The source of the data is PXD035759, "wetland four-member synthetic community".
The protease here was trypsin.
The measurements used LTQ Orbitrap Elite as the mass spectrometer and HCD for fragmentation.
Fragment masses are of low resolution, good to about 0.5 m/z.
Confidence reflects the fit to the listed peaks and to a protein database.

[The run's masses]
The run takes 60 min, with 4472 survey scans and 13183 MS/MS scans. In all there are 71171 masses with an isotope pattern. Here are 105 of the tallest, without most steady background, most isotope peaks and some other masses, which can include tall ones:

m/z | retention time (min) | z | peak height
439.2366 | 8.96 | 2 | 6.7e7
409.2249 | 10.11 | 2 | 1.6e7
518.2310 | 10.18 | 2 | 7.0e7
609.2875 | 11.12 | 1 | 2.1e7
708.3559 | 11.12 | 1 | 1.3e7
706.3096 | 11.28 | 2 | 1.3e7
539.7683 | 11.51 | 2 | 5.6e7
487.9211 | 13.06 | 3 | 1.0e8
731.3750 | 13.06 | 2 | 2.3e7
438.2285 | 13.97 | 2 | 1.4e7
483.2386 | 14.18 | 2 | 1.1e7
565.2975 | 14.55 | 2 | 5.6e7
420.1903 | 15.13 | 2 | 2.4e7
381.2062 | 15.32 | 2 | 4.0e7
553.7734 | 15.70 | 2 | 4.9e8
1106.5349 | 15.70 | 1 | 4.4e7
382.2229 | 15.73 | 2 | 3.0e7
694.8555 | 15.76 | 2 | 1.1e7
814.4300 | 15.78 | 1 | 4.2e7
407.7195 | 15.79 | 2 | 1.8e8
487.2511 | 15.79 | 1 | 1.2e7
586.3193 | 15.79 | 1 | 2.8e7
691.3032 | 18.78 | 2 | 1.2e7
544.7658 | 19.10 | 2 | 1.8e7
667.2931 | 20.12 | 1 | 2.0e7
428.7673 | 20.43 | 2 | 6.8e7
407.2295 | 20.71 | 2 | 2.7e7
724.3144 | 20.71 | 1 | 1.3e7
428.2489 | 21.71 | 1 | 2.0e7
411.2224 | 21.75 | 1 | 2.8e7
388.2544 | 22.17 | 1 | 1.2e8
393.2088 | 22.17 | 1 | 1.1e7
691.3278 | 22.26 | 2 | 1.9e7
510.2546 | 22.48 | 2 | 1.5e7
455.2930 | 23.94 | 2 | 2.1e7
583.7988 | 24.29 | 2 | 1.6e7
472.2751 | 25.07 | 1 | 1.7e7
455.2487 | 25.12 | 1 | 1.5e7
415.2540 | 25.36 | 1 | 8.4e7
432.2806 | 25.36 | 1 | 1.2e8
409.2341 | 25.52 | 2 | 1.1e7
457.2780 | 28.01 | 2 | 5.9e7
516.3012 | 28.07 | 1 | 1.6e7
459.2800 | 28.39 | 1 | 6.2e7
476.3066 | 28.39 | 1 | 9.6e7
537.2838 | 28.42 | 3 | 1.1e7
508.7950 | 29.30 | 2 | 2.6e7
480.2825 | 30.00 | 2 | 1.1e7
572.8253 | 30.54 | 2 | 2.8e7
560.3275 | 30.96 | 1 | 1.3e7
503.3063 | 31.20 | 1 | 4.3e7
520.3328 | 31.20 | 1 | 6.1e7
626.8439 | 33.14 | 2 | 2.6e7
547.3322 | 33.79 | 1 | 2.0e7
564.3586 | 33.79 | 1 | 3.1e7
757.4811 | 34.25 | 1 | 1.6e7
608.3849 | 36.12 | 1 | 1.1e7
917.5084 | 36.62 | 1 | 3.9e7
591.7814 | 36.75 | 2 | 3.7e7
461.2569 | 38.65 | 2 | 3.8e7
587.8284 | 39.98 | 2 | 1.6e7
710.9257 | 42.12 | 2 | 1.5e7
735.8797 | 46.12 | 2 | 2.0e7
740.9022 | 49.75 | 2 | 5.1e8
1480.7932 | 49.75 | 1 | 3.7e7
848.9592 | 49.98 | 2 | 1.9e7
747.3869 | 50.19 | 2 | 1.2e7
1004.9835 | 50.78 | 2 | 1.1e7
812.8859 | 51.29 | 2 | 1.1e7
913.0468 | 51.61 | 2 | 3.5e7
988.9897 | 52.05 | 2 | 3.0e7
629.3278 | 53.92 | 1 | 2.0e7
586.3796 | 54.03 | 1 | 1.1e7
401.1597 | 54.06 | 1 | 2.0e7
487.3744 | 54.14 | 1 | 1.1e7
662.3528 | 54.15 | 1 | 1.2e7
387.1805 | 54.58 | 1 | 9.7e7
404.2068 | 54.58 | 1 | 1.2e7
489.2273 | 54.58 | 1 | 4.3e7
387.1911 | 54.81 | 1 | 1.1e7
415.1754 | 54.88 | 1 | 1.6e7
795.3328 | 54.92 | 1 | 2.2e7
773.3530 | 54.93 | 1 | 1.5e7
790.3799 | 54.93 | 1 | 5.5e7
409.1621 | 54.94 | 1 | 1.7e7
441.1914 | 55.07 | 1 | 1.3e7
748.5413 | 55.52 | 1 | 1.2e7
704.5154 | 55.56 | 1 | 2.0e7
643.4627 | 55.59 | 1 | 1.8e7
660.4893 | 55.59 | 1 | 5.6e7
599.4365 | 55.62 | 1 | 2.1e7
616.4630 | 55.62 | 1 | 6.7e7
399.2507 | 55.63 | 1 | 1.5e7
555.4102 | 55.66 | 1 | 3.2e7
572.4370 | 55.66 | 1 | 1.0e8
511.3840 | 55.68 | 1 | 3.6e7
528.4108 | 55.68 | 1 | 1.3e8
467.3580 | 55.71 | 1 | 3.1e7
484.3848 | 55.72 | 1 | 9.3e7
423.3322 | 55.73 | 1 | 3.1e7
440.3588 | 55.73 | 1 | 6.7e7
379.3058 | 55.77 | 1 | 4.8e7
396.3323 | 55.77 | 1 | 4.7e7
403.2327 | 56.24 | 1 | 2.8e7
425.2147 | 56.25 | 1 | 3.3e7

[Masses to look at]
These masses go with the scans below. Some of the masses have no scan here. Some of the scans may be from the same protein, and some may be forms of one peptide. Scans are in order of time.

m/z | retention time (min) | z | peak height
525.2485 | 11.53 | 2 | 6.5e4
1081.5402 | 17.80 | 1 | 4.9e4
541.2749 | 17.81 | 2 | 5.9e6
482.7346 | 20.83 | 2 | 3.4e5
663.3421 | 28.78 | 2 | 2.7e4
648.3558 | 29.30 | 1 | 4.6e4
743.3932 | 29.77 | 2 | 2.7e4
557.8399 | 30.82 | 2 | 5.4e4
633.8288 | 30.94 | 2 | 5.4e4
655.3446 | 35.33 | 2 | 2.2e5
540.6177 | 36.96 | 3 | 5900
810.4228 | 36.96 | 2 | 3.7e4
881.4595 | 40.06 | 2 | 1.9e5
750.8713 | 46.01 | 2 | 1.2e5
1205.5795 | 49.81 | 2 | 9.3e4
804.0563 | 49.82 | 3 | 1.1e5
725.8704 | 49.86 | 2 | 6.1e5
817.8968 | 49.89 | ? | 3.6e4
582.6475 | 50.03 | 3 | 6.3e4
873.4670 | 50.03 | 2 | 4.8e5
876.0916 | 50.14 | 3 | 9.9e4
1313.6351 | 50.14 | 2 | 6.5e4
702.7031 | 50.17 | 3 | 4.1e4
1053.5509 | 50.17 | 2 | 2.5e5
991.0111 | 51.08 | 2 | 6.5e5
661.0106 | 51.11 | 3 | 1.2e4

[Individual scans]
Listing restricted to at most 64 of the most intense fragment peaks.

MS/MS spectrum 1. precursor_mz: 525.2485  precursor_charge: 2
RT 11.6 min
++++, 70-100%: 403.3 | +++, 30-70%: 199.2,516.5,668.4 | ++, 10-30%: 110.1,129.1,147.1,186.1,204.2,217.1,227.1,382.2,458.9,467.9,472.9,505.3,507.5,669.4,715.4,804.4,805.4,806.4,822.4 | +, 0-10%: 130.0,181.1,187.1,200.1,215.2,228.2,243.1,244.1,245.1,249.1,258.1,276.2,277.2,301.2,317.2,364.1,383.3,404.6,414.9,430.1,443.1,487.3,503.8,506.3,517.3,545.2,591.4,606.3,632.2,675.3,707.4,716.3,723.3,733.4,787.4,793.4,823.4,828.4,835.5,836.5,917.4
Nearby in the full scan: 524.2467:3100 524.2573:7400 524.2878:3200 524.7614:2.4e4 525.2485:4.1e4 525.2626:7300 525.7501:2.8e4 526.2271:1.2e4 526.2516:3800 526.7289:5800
Annotated peaks: 147.1: y1 +K; 204.2: y2 +G; 317.2: y3 +L; 505.3: y5 +ST; 668.4: y6 +Y; 805.4: y7 +H; 403.3: y7²⁺; 467.9: y8²⁺ +E; 245.1: b2 +DE; 382.2: b3 +H; 545.2: b4 +Y; 632.2: b5 +S; 733.4: b6 +T; 129.1: y1-H2O; 186.1: y2-H2O; 487.3: y5-H2O; 787.4: y7-H2O; 917.4: y8-NH3; 458.9: y8-H2O²⁺; 227.1: b2-H2O; 364.1: b3-H2O; 715.4: b6-H2O; 828.4: b7-H2O; 217.1: a2; 516.5: precursor-H2O²⁺; 110.1: imm H; 383.3: b3 13C; 506.3: y5 13C; 669.4: y6 13C; 716.3: b6-H2O 13C; 806.4: y7 13C
Sequences that fit: {"DEHYSTLGK": "almost certain"}

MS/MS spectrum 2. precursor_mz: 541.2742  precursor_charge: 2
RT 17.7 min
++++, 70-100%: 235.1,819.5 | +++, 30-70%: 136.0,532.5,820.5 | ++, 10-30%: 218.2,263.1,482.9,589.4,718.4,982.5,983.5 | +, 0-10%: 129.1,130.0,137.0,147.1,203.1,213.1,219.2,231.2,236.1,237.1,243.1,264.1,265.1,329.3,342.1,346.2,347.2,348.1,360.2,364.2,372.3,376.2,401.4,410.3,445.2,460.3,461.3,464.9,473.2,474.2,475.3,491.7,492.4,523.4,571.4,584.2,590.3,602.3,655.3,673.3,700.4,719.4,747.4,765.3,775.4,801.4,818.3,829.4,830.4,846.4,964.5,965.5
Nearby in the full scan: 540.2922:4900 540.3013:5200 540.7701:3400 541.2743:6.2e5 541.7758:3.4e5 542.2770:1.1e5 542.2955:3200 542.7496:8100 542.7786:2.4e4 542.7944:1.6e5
Annotated peaks: 147.1: y1 +K; 218.2: y2 +A; 347.2: y3 +E; 460.3: y4 +L; 589.4: y5 +E; 718.4: y6 +E; 819.5: y7 +T; 410.3: y7²⁺; 982.5: y8 +Y; 491.7: y8²⁺; 263.1: b2 +VY; 364.2: b3 +T; 129.1: y1-H2O; 329.3: y3-H2O; 801.4: y7-H2O; 964.5: y8-H2O; 482.9: y8-H2O²⁺; 846.4: b7-H2O; 235.1: a2; 532.5: precursor-H2O²⁺; 136.0: imm Y; 461.3: y4 13C; 590.3: y5 13C; 719.4: y6 13C; 820.5: y7 13C; 983.5: y8 13C
Sequences that fit: {"VYTEELEAK": "almost certain"}

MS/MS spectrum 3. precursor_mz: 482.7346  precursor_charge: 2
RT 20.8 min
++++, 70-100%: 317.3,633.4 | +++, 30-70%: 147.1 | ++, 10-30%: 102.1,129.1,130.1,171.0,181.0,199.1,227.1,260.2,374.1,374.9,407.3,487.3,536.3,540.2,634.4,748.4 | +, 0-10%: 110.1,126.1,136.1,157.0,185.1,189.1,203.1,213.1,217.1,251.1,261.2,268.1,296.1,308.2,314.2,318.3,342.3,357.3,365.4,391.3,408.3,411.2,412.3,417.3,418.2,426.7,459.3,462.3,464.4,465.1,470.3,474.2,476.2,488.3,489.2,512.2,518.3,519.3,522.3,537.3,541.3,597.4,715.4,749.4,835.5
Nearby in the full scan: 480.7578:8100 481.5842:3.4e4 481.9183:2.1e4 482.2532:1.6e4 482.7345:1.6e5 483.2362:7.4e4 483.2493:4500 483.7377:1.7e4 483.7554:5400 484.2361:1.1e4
Annotated peaks: 147.1: y1 +K; 260.2: y2 +L; 407.3: y3 +F; 536.3: y4 +E; 633.4: y5 +P; 317.3: y5²⁺; 748.4: y6 +D; 835.5: y7 +S; 217.1: b2 +ES; 129.1: y1-H2O; 130.1: y1-NH3; 518.3: y4-H2O; 199.1: b2-H2O; 314.2: b3-H2O; 411.2: b4-H2O; 540.2: b5-H2O; 102.1: a1; 189.1: a2; 408.3: y3 13C; 412.3: b4-H2O 13C; 537.3: y4 13C; 541.3: b5-H2O 13C; 634.4: y5 13C; 749.4: y6 13C
Sequences that fit: {"ESDPEFLK": "almost certain"}

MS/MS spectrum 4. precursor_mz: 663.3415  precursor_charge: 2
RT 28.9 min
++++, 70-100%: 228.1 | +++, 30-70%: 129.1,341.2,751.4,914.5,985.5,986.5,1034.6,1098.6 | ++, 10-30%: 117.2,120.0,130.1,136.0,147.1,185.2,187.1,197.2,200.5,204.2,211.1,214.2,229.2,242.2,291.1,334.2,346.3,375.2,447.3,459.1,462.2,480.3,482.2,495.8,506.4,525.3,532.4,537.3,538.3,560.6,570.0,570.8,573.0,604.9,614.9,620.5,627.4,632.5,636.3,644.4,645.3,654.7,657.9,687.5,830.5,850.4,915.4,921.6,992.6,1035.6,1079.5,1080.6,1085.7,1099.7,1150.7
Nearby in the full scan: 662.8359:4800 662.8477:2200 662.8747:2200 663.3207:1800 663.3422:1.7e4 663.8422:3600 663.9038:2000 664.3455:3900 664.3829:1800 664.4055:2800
Annotated peaks: 147.1: y1 +K; 204.2: y2 +G; 291.1: y3 +S; 537.3: y5 +M[Oxidation]V; 636.3: y6 +V; 751.4: y7 +D; 914.5: y8 +Y; 985.5: y9 +A; 1098.6: y10 +L; 228.1: b2 +VQ; 341.2: b3 +L; 129.1: y1-H2O; 211.1: b2-NH3; 915.4: y8 13C; 986.5: y9 13C; 1099.7: y10 13C
Sequences that fit: {"VQLAYDVM[Oxidation]VSGK": "almost certain"}

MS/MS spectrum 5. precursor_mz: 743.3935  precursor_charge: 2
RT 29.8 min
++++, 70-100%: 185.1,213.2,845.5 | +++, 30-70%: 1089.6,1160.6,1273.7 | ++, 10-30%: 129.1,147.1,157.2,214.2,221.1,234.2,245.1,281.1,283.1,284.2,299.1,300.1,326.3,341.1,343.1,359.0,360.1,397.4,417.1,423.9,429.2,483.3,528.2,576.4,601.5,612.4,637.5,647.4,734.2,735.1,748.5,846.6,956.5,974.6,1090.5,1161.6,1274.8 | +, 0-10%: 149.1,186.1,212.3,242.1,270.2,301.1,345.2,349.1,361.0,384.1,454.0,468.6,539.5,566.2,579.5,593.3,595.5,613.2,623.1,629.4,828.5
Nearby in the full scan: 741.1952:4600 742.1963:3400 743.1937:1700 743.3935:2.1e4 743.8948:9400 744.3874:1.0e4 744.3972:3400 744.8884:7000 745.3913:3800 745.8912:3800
Annotated peaks: 147.1: y1 +K; 234.2: y2 +S; 349.1: y3 +D; 576.4: y5 +NL; 647.4: y6 +A; 748.5: y7 +T; 845.5: y8 +P; 974.6: y9 +E; 1089.6: y10 +D; 1160.6: y11 +A; 1273.7: y12 +L; 637.5: y12²⁺; 213.2: b2 +IV; 326.3: b3 +L; 397.4: b4 +A; 129.1: y1-H2O; 629.4: y6-H2O; 828.5: y8-NH3; 956.5: y9-H2O; 185.1: a2; 846.6: y8 13C; 1090.5: y10 13C; 1161.6: y11 13C; 1274.8: y12 13C
Sequences that fit: {"IVLADEPTANLDSK": "almost certain"}

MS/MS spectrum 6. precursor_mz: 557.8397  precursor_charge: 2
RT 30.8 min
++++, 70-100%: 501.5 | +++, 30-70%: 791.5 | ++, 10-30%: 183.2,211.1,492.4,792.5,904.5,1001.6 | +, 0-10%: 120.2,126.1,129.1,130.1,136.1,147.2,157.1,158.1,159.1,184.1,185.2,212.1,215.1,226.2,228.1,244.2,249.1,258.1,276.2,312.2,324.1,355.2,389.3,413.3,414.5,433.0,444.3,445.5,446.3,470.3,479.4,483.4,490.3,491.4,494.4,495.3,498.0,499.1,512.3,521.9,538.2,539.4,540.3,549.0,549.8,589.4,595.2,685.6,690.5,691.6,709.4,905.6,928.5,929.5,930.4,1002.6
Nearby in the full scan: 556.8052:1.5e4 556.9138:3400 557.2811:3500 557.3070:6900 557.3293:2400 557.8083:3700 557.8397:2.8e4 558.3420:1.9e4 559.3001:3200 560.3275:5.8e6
Annotated peaks: 147.2: y1 +K; 276.2: y2 +E; 389.3: y3 +L; 490.3: y4 +T; 589.4: y5 +V; 690.5: y6 +T; 791.5: y7 +T; 904.5: y8 +L; 1001.6: y9 +P; 501.5: y9²⁺; 211.1: b2 +IP; 129.1: y1-H2O; 258.1: y2-H2O; 492.4: y9-H2O²⁺; 183.2: a2; 549.0: precursor-H2O²⁺; 691.6: y6 13C; 792.5: y7 13C; 905.6: y8 13C; 1002.6: y9 13C
Sequences that fit: {"IPLTTVTLEK": "almost certain"}

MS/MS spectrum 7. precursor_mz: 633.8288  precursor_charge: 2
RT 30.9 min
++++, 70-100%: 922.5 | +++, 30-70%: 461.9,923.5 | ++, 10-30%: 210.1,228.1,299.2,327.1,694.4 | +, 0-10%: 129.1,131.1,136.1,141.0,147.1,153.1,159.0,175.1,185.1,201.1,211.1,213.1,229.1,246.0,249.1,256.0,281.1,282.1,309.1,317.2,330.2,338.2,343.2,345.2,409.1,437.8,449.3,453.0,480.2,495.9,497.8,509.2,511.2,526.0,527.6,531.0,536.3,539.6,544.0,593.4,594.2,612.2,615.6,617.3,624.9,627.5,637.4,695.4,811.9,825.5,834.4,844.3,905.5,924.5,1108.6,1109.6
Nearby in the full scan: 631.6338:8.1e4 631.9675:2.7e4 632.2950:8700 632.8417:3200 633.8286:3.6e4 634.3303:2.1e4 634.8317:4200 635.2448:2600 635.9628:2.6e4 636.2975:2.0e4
Annotated peaks: 175.1: y1 +R; 338.2: y2 +Y; 409.1: y3 +A; 480.2: y4 +A; 593.4: y5 +I; 694.4: y6 +T; 825.5: y7 +M; 922.5: y8 +P; 461.9: y8²⁺; 1108.6: y10 +SV; 159.0: b2 +AS; 246.0: b3 +S; 345.2: b4 +V; 905.5: y8-NH3; 141.0: b2-H2O; 228.1: b3-H2O; 327.1: b4-H2O; 131.1: a2; 317.2: a4; 624.9: precursor-H2O²⁺; 594.2: y5 13C; 695.4: y6 13C; 923.5: y8 13C; 1109.6: y10 13C
Sequences that fit: {"ASSVPMTIAAYR": "almost certain"}

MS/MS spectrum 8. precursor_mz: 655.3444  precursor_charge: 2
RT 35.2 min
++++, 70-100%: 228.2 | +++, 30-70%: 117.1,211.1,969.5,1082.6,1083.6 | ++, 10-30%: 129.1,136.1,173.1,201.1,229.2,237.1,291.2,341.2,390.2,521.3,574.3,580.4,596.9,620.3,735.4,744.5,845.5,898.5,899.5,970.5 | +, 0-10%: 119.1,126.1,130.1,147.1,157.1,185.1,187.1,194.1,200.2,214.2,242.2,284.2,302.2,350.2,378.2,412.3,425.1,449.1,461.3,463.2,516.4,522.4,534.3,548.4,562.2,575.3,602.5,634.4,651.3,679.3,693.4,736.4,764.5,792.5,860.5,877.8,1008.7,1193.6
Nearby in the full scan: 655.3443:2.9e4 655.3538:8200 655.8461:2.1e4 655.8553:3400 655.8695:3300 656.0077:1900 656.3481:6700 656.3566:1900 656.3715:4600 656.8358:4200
Relative to scan 4, this peptide measures about 15.99 Da lighter. The peaks in common include that scan's b2, b3, y1 and y3. Shifted by that mass: scan 4's y5 to 521.3, y6 to 620.3, y7 to 735.4, y8 to 898.5, y9 to 969.5.
Annotated peaks: 147.1: y1 +K; 291.2: y3 +SG; 390.2: y4 +V; 521.3: y5 +M; 620.3: y6 +V; 735.4: y7 +D; 898.5: y8 +Y; 969.5: y9 +A; 1082.6: y10 +L; 228.2: b2 +VQ; 341.2: b3 +L; 412.3: b4 +A; 129.1: y1-H2O; 187.1: y2-NH3; 1193.6: y11-NH3; 596.9: y11-H2O²⁺; 211.1: b2-NH3; 200.2: a2; 136.1: imm Y; 522.4: y5 13C; 736.4: y7 13C; 899.5: y8 13C; 970.5: y9 13C; 1083.6: y10 13C
Sequences that fit: {"VQLAYDVMVSGK": "almost certain"}

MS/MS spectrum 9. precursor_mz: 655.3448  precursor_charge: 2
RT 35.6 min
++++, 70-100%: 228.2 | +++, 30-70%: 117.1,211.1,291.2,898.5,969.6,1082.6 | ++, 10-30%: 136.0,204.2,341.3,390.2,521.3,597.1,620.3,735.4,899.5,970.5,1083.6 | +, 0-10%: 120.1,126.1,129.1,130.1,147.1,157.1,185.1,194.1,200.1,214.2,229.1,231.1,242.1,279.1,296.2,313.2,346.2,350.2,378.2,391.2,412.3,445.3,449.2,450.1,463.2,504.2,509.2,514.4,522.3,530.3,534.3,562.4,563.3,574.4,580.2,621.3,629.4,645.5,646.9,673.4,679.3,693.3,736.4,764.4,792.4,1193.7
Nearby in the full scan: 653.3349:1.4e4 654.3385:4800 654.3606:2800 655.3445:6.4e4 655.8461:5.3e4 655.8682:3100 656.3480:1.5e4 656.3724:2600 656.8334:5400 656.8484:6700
Same precursor as scan 8 and at about the same time. The peaks in common include scan 8's y3, y4, y5, y6, y7, y8, y9 and y10.
Annotated peaks: 147.1: y1 +K; 204.2: y2 +G; 291.2: y3 +S; 390.2: y4 +V; 521.3: y5 +M; 620.3: y6 +V; 735.4: y7 +D; 898.5: y8 +Y; 969.6: y9 +A; 1082.6: y10 +L; 228.2: b2 +VQ; 341.3: b3 +L; 412.3: b4 +A; 129.1: y1-H2O; 504.2: y5-NH3; 1193.7: y11-NH3; 597.1: y11-H2O²⁺; 211.1: b2-NH3; 673.4: b6-NH3; 200.1: a2; 313.2: a3; 136.0: imm Y; 391.2: y4 13C; 522.3: y5 13C; 621.3: y6 13C; 736.4: y7 13C; 899.5: y8 13C; 970.5: y9 13C; 1083.6: y10 13C
Sequences that fit: {"VQLAYDVMVSGK": "almost certain"}

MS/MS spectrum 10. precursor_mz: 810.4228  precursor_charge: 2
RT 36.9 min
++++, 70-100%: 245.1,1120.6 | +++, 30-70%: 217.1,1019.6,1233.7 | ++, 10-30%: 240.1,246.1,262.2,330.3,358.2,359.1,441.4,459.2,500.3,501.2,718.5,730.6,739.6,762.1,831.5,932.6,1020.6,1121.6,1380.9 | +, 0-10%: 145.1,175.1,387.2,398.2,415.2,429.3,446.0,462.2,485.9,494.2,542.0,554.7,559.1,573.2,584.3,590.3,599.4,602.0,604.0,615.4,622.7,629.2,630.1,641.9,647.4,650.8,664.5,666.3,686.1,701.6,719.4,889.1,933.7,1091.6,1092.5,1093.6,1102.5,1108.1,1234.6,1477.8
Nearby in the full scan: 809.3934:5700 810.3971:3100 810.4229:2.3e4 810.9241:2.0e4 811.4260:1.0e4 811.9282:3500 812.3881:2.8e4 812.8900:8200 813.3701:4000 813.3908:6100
Annotated peaks: 175.1: y1 +R; 262.2: y2 +S; 462.2: y4 +EA; 590.3: y5 +Q; 718.5: y6 +Q; 831.5: y7 +L; 932.6: y8 +T; 1019.6: y9 +S; 1120.6: y10 +T; 1233.7: y11 +I; 1380.9: y12 +F; 1477.8: y13 +P; 739.6: y13²⁺; 240.1: b3 +AAP; 387.2: b4 +F; 500.3: b5 +I; 245.1: y2-NH3; 1102.5: y10-H2O; 730.6: y13-H2O²⁺; 719.4: y6 13C; 933.7: y8 13C; 1020.6: y9 13C; 1121.6: y10 13C; 1234.6: y11 13C
Sequences that fit: {"AAPFITSTLQQEASR": "almost certain"}

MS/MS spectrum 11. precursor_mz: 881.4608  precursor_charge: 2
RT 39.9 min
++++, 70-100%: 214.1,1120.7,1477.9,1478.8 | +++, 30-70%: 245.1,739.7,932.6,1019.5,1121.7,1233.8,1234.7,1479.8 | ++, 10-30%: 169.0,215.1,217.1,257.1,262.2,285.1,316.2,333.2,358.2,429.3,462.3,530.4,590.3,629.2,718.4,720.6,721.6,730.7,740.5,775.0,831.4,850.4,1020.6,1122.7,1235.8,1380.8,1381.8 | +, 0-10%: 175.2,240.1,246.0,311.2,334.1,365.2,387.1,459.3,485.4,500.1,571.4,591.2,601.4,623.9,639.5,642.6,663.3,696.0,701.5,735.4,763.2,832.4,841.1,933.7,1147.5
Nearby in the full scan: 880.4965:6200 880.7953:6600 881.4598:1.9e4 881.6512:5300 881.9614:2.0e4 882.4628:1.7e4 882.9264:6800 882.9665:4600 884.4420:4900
Against scan 10, the neutral mass is about 142.08 Da heavier. The peaks in common include scan 10's y7, y8, y9, y10, y11, y12, y13 and y13²⁺. Moved by the same mass: scan 10's b5 to 642.6 (b7 here).
Annotated peaks: 175.2: y1 +R; 262.2: y2 +S; 333.2: y3 +A; 462.3: y4 +E; 590.3: y5 +Q; 718.4: y6 +Q; 831.4: y7 +L; 932.6: y8 +T; 1019.5: y9 +S; 1120.7: y10 +T; 1233.8: y11 +I; 1380.8: y12 +F; 1477.9: y13 +P; 739.7: y13²⁺; 775.0: y14²⁺ +A; 214.1: b3 +AAA; 285.1: b4 +A; 642.6: b7 +PFI; 245.1: y2-NH3; 316.2: y3-NH3; 701.5: y6-NH3; 257.1: a4; 832.4: y7 13C; 933.7: y8 13C; 1020.6: y9 13C; 1121.7: y10 13C; 1234.7: y11 13C; 1381.8: y12 13C
Sequences that fit: {"AAAAPFITSTLQQEASR": "almost certain"}

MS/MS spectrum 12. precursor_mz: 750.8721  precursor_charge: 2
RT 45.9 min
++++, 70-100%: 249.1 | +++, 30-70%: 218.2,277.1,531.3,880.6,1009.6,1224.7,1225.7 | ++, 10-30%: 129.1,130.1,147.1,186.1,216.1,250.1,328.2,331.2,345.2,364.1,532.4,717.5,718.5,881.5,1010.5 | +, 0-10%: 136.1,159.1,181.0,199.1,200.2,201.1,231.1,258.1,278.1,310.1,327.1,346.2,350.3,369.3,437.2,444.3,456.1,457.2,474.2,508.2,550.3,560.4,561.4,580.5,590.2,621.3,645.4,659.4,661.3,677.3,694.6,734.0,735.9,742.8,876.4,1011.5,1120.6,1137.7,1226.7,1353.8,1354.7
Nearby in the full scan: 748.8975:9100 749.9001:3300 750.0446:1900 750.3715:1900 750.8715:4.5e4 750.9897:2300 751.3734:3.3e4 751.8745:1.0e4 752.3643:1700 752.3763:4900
Annotated peaks: 147.1: y1 +K; 218.2: y2 +A; 331.2: y3 +I; 444.3: y4 +I; 531.3: y5 +S; 717.5: y6 +W; 880.6: y7 +Y; 1009.6: y8 +E; 1137.7: y9 +Q; 1224.7: y10 +S; 1353.8: y11 +E; 677.3: y11²⁺; 277.1: b2 +FE; 364.1: b3 +S; 621.3: b5 +QE; 1354.7: b11; 129.1: y1-H2O; 130.1: y1-NH3; 200.2: y2-H2O; 350.3: y6-H2O²⁺; 1120.6: y9-NH3; 474.2: b4-H2O; 249.1: a2; 136.1: imm Y; 159.1: imm W; 532.4: y5 13C; 881.5: y7 13C; 1010.5: y8 13C; 1225.7: y10 13C
Sequences that fit: {"FESQEYWSIIAK": "almost certain"}

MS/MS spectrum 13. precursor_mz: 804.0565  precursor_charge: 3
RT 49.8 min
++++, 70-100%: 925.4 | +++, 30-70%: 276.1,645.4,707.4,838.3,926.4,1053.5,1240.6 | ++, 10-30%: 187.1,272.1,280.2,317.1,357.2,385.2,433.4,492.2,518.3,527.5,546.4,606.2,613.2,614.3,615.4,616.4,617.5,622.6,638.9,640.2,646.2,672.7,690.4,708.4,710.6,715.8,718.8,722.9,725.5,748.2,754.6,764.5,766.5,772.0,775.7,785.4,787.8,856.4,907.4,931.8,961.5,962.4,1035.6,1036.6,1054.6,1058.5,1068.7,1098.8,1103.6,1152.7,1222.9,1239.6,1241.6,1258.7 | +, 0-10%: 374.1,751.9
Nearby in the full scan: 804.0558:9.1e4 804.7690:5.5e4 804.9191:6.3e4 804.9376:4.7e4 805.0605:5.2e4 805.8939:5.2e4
Annotated peaks: 276.1: y2 +TR; 492.2: y4 +TD; 606.2: y5 +N; 707.4: y6 +T; 838.3: y7 +M; 925.4: y8 +S; 1053.5: y9 +Q; 527.5: y9²⁺; 1152.7: y10 +V; 1239.6: y11 +S; 725.5: y13²⁺ +PI; 272.1: b3 +VGD; 385.2: b4 +I; 645.4: b6 +FI; 961.5: b10; 1058.5: b11 +P; 1258.7: b13 +IS; 907.4: y8-H2O; 856.4: b9-H2O; 1240.6: b13-H2O; 357.2: a4; 646.2: b6 13C; 708.4: y6 13C; 926.4: y8 13C; 1054.6: y9 13C; 1241.6: b13-H2O 13C
Sequences that fit: {"VGDIFIGGDSPISVQSMTNTDTR": "almost certain"}

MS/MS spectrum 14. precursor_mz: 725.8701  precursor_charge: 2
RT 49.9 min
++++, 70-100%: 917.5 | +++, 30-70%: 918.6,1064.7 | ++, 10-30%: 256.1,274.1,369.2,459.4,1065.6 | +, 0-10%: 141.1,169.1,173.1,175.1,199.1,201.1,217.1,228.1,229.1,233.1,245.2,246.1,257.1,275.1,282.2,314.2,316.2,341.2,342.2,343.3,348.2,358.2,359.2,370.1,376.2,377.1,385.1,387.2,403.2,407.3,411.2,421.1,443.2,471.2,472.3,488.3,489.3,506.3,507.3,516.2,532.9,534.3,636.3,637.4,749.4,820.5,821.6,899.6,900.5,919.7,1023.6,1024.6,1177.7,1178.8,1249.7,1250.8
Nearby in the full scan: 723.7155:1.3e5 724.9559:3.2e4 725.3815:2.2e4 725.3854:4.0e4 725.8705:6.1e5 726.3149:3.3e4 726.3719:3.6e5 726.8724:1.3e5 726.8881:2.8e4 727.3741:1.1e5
Annotated peaks: 175.1: y1 +R; 507.3: y4 +FNA; 636.3: y5 +E; 749.4: y6 +I; 820.5: y7 +A; 917.5: y8 +P; 459.4: y8²⁺; 1064.7: y9 +F; 532.9: y9²⁺; 1177.7: y10 +I; 173.1: b2 +DG; 274.1: b3 +T; 387.2: b4 +I; 228.1: y2-H2O; 900.5: y8-NH3; 256.1: b3-H2O; 369.2: b4-H2O; 516.2: b5-H2O; 359.2: a4; 506.3: a5; 370.1: b4-H2O 13C; 637.4: y5 13C; 821.6: y7 13C; 918.6: y8 13C; 1065.6: y9 13C; 1178.8: y10 13C
Sequences that fit: {"DGTIFPAIEFNAR": "almost certain"}

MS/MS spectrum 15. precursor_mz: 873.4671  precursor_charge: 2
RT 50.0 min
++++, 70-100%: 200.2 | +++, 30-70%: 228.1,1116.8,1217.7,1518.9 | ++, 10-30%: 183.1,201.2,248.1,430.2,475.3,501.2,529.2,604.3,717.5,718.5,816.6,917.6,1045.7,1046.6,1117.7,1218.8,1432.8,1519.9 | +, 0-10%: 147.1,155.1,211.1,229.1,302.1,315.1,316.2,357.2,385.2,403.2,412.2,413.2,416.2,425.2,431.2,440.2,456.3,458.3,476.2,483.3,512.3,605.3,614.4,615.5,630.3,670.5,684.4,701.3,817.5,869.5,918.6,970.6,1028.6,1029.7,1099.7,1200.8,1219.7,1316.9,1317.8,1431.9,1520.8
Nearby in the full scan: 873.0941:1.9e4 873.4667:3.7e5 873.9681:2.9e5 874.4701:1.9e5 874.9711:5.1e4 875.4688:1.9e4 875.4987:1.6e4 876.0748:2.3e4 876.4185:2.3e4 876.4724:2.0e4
Annotated peaks: 147.1: y1 +K; 248.1: y2 +T; 475.3: y4 +NI; 604.3: y5 +E; 717.5: y6 +I; 816.6: y7 +V; 917.6: y8 +T; 1045.7: y9 +Q; 1116.8: y10 +A; 1217.7: y11 +T; 1316.9: y12 +V; 1431.9: y13 +D; 1518.9: y14 +S; 228.1: b2 +NI; 315.1: b3 +S; 430.2: b4 +D; 529.2: b5 +V; 630.3: b6 +T; 701.3: b7 +A; 458.3: y4-NH3; 1028.6: y9-NH3; 1099.7: y10-NH3; 1200.8: y11-NH3; 211.1: b2-NH3; 412.2: b4-H2O; 413.2: b4-NH3; 512.3: b5-NH3; 684.4: b7-NH3; 200.2: a2; 501.2: a5; 431.2: b4 13C; 476.2: y4 13C; 605.3: y5 13C; 718.5: y6 13C; 817.5: y7 13C; 918.6: y8 13C; 1046.6: y9 13C; 1117.7: y10 13C; 1218.8: y11 13C; 1317.8: y12 13C; 1519.9: y14 13C
Sequences that fit: {"NISDVTAQTVIENITK": "almost certain"}

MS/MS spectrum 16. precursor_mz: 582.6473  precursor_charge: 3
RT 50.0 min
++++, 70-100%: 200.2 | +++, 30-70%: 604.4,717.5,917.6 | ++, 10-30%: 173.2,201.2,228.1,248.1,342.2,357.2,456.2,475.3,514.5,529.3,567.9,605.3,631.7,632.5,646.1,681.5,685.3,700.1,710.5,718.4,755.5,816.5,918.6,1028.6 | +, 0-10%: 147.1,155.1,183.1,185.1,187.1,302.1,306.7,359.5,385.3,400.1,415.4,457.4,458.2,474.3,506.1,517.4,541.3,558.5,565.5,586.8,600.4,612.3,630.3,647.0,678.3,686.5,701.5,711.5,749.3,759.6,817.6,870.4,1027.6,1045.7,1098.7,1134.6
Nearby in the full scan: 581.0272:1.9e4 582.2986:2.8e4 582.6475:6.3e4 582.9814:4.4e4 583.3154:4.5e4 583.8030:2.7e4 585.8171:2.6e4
Same neutral mass as scan 15, in a different charge state and at about the same time. The peaks in common include that scan's y1, y2, y4, y5, y6, y7, y8 and y9.
Annotated peaks: 147.1: y1 +K; 248.1: y2 +T; 475.3: y4 +NI; 604.4: y5 +E; 717.5: y6 +I; 359.5: y6²⁺; 816.5: y7 +V; 917.6: y8 +T; 1045.7: y9 +Q; 228.1: b2 +NI; 529.3: b5 +SDV; 630.3: b6 +T; 701.5: b7 +A; 415.4: b8²⁺ +Q; 458.2: y4-NH3; 1027.6: y9-H2O; 1028.6: y9-NH3; 1098.7: y10-H2O; 600.4: y11-H2O²⁺; 612.3: b6-H2O; 200.2: a2; 605.3: y5 13C; 718.4: y6 13C; 817.6: y7 13C; 918.6: y8 13C
Sequences that fit: {"NISDVTAQTVIENITK": "almost certain"}

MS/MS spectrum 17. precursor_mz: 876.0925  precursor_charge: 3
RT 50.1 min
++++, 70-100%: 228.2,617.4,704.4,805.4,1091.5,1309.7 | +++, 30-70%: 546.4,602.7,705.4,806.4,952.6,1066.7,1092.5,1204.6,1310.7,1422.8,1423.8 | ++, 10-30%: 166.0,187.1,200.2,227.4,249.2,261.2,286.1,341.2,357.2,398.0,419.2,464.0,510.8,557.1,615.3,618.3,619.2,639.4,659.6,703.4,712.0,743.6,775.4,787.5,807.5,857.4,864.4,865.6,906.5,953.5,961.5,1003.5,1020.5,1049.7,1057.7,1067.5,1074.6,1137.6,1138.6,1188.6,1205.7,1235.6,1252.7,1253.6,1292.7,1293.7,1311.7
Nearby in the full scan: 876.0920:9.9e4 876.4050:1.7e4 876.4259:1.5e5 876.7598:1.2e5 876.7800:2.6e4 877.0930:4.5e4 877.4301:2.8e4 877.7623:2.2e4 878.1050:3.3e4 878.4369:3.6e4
Annotated peaks: 261.2: y2 +NK; 419.2: y4 +GT; 617.4: y6 +PT; 704.4: y7 +S; 805.4: y8 +T; 952.6: y9 +F; 1066.7: y10 +N; 1137.6: y11 +A; 1252.7: y12 +D; 1309.7: y13 +G; 1422.8: y14 +I; 712.0: y14²⁺; 228.2: b2 +IN; 341.2: b3 +L; 906.5: b8; 1020.5: b9 +N; 510.8: b9²⁺; 1091.5: b10 +A; 546.4: b10²⁺; 1204.6: b11 +I; 659.6: b12²⁺ +I; 787.5: y8-H2O; 1235.6: y12-NH3; 1003.5: b9-NH3; 1074.6: b10-NH3; 200.2: a2; 618.3: y6 13C; 705.4: y7 13C; 806.4: y8 13C; 1067.5: y10 13C; 1092.5: b10 13C; 1138.6: y11 13C; 1205.7: b11 13C; 1310.7: y13 13C; 1423.8: y14 13C
Sequences that fit: {"INLTDADYNAIIGDANFTSPTGTNK": "almost certain"}

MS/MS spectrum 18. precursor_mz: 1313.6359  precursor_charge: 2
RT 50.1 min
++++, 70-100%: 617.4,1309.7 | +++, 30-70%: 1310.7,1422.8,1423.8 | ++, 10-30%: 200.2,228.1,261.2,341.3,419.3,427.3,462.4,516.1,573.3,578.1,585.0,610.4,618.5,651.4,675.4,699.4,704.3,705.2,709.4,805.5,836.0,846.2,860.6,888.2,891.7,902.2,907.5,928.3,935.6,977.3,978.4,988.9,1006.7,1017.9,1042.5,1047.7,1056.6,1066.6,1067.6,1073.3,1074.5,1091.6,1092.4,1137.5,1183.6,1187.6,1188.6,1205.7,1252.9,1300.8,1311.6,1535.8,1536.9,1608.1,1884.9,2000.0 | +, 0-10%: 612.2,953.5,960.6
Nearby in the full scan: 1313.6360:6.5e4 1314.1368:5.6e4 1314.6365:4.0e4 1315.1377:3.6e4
The same neutral mass as scan 17, at another charge and at about the same time. Recurring here: scan 17's y4, y6, y7, y8, y10, y11, y13 and y14.
Annotated peaks: 261.2: y2 +NK; 419.3: y4 +GT; 617.4: y6 +PT; 704.3: y7 +S; 805.5: y8 +T; 1066.6: y10 +NF; 1137.5: y11 +A; 1309.7: y13 +GD; 1422.8: y14 +I; 1535.8: y15 +I; 228.1: b2 +IN; 341.3: b3 +L; 1091.6: b10; 610.4: b6-H2O; 1074.5: b10-NH3; 1187.6: b11-NH3; 1300.8: b12-NH3; 200.2: a2; 618.5: y6 13C; 1188.6: b11-NH3 13C; 1310.7: y13 13C; 1423.8: y14 13C; 1536.9: y15 13C
Sequences that fit: {"INLTDADYNAIIGDANFTSPTGTNK": "almost certain"}

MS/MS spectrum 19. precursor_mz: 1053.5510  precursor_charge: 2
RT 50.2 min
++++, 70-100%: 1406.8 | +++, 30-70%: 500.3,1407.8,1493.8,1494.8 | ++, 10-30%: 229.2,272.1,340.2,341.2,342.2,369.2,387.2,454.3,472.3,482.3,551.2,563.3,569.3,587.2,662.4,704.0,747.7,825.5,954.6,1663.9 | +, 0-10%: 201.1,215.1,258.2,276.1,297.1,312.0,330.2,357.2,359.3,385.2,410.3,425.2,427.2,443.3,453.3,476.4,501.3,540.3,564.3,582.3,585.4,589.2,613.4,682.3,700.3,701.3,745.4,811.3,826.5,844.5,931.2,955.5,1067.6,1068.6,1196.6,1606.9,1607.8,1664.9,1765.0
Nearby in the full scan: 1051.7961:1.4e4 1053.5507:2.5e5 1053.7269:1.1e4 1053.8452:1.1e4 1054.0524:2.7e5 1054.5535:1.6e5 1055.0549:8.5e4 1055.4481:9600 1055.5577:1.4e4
Annotated peaks: 276.1: y2 +EK; 476.4: y4 +SL; 563.3: y5 +S; 662.4: y6 +V; 825.5: y7 +Y; 954.6: y8 +E; 1067.6: y9 +I; 1406.8: y12 +PNQ; 704.0: y12²⁺; 1493.8: y13 +S; 747.7: y13²⁺; 1606.9: y14 +L; 1663.9: y15 +G; 1765.0: y16 +T; 229.2: b2 +ID; 342.2: b3 +I; 443.3: b4 +T; 500.3: b5 +G; 613.4: b6 +L; 700.3: b7 +S; 258.2: y2-H2O; 425.2: b4-H2O; 482.3: b5-H2O; 682.3: b7-H2O; 201.1: a2; 472.3: a5; 585.4: a6; 501.3: b5 13C; 564.3: y5 13C; 826.5: y7 13C; 955.5: y8 13C; 1068.6: y9 13C; 1407.8: y12 13C; 1494.8: y13 13C; 1607.8: y14 13C; 1664.9: y15 13C
Sequences that fit: {"IDITGLSPNQIEYVSSLEK": "almost certain"}

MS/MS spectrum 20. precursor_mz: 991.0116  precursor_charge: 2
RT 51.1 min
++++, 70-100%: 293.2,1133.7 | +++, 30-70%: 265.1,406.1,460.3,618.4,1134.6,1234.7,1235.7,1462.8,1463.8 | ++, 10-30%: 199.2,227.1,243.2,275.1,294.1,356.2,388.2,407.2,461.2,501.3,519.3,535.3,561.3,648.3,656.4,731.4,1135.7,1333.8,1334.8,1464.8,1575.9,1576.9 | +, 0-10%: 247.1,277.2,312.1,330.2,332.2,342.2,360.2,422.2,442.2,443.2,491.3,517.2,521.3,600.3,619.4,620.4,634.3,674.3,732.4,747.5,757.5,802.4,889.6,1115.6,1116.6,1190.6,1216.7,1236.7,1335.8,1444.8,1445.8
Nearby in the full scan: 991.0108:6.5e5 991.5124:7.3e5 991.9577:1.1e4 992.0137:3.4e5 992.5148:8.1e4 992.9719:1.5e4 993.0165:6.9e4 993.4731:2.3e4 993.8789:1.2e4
Annotated peaks: 460.3: y4; 561.3: y5 +T; 618.4: y6 +G; 731.4: y7 +L; 802.4: y8 +A; 889.6: y9 +S; 1133.7: y11 +PF; 1234.7: y12 +T; 1333.8: y13 +V; 1462.8: y14 +E; 1575.9: y15 +I; 293.2: b2 +EY; 406.1: b3 +L; 519.3: b4 +I; 648.3: b5 +E; 747.5: b6 +V; 442.2: y4-H2O; 443.2: y4-NH3; 600.3: y6-H2O; 1115.6: y11-H2O; 1216.7: y12-H2O; 1444.8: y14-H2O; 275.1: b2-H2O; 388.2: b3-H2O; 501.3: b4-H2O; 265.1: a2; 491.3: a4; 407.2: b3 13C; 461.2: y4 13C; 619.4: y6 13C; 732.4: y7 13C; 1134.6: y11 13C; 1235.7: y12 13C; 1334.8: y13 13C; 1463.8: y14 13C; 1576.9: y15 13C
Sequences that fit: {"EYLIEVTPFSALGTPTDK": "almost certain"}

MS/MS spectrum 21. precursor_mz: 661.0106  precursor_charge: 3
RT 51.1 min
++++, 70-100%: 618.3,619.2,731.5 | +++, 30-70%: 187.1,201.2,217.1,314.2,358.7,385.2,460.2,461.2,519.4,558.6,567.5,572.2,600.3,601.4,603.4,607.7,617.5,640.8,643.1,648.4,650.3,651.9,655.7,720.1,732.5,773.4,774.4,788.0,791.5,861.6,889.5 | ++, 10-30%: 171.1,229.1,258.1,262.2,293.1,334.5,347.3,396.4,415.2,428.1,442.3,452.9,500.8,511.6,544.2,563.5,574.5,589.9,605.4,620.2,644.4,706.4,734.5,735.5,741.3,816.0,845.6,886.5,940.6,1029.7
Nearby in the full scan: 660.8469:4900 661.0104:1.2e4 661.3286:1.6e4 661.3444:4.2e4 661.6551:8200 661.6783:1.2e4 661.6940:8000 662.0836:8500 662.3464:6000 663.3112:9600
The same neutral mass as scan 20, in a different charge state and at about the same time. The peaks in common include that scan's b2, b5, y4, y6, y7 and y9.
Annotated peaks: 262.2: y2 +DK; 460.2: y4 +PT; 618.3: y6 +GT; 731.5: y7 +L; 889.5: y9 +SA; 567.5: y11²⁺ +PF; 293.1: b2 +EY; 648.4: b5 +LIE; 442.3: y4-H2O; 732.5: y7 13C
Sequences that fit: {"EYLIEVTPFSALGTPTDK": "almost certain"}

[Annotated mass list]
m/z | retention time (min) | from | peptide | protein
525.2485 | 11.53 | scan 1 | DEHYSTLGK | Collagenase and related protease-like protein (B8I9E2)
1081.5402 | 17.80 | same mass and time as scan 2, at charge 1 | VYTEELEAK | gpmI
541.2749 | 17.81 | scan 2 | VYTEELEAK | gpmI
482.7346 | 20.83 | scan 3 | ESDPEFLK | ATP-grasp domain-containing protein (B8I0Z0)
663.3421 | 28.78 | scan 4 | VQLAYDVM[Oxidation]VSGK | gpmI
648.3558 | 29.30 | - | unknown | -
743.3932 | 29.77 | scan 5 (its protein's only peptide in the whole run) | IVLADEPTANLDSK | ABC transporter related (B8I8J4) (rests on one peptide)
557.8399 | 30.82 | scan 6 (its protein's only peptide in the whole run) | IPLTTVTLEK | cas9 (rests on one peptide)
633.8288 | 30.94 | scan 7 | ASSVPMTIAAYR | ispG
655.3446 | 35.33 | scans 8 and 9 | VQLAYDVMVSGK | gpmI
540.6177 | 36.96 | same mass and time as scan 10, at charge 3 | AAPFITSTLQQEASR | topA
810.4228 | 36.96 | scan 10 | AAPFITSTLQQEASR | topA
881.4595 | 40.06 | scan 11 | AAAAPFITSTLQQEASR | topA
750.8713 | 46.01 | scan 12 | FESQEYWSIIAK | topA
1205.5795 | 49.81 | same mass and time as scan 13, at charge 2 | VGDIFIGGDSPISVQSMTNTDTR | ispG
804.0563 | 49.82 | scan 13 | VGDIFIGGDSPISVQSMTNTDTR | ispG
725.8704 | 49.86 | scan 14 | DGTIFPAIEFNAR | ATP-grasp domain-containing protein (B8I0Z0)
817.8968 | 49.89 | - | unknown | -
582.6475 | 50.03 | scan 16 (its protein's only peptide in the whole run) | NISDVTAQTVIENITK | Metal dependent phosphohydrolase (B8I4T9) (rests on one peptide)
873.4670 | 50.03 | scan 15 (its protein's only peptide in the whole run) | NISDVTAQTVIENITK | Metal dependent phosphohydrolase (B8I4T9) (rests on one peptide)
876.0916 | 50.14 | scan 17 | INLTDADYNAIIGDANFTSPTGTNK | S-layer domain protein (B8I5G1)
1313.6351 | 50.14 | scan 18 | INLTDADYNAIIGDANFTSPTGTNK | S-layer domain protein (B8I5G1)
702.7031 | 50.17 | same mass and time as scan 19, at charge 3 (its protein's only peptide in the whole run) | IDITGLSPNQIEYVSSLEK | Transposase IS66 (B8I341) (rests on one peptide)
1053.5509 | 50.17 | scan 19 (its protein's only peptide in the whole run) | IDITGLSPNQIEYVSSLEK | Transposase IS66 (B8I341) (rests on one peptide)
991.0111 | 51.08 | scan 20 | EYLIEVTPFSALGTPTDK | S-layer domain protein (B8I5G1)
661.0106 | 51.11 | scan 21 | EYLIEVTPFSALGTPTDK | S-layer domain protein (B8I5G1)

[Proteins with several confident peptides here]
- Scans 2, 4, 8 and 9: 2 peptides of 2,3-bisphosphoglycerate-independent phosphoglycerate mutase (gpmI, B8I4U4). These scans cover residues 162-170 and 198-209 of its 511 residues.
- Scans 3 and 14: 2 peptides of ATP-grasp domain-containing protein (Ccel_3257, B8I0Z0). These scans cover residues 64-71 and 318-330 of its 437 residues.
- Scans 7 and 13: 2 peptides of 4-hydroxy-3-methylbut-2-en-1-yl diphosphate synthase (flavodoxin) (ispG, B8I6E1). These scans cover residues 15-37 and 180-191 of its 353 residues.
- Scans 10, 11 and 12: 3 peptides of DNA topoisomerase 1 (topA, B8I3Q9). These scans cover residues 185-196 and 251-267 of its 706 residues.
- Scans 17, 18, 20 and 21: 2 peptides of S-layer domain protein (Ccel_2364, B8I5G1). These scans cover residues 801-818 and 959-983 of its 1421 residues.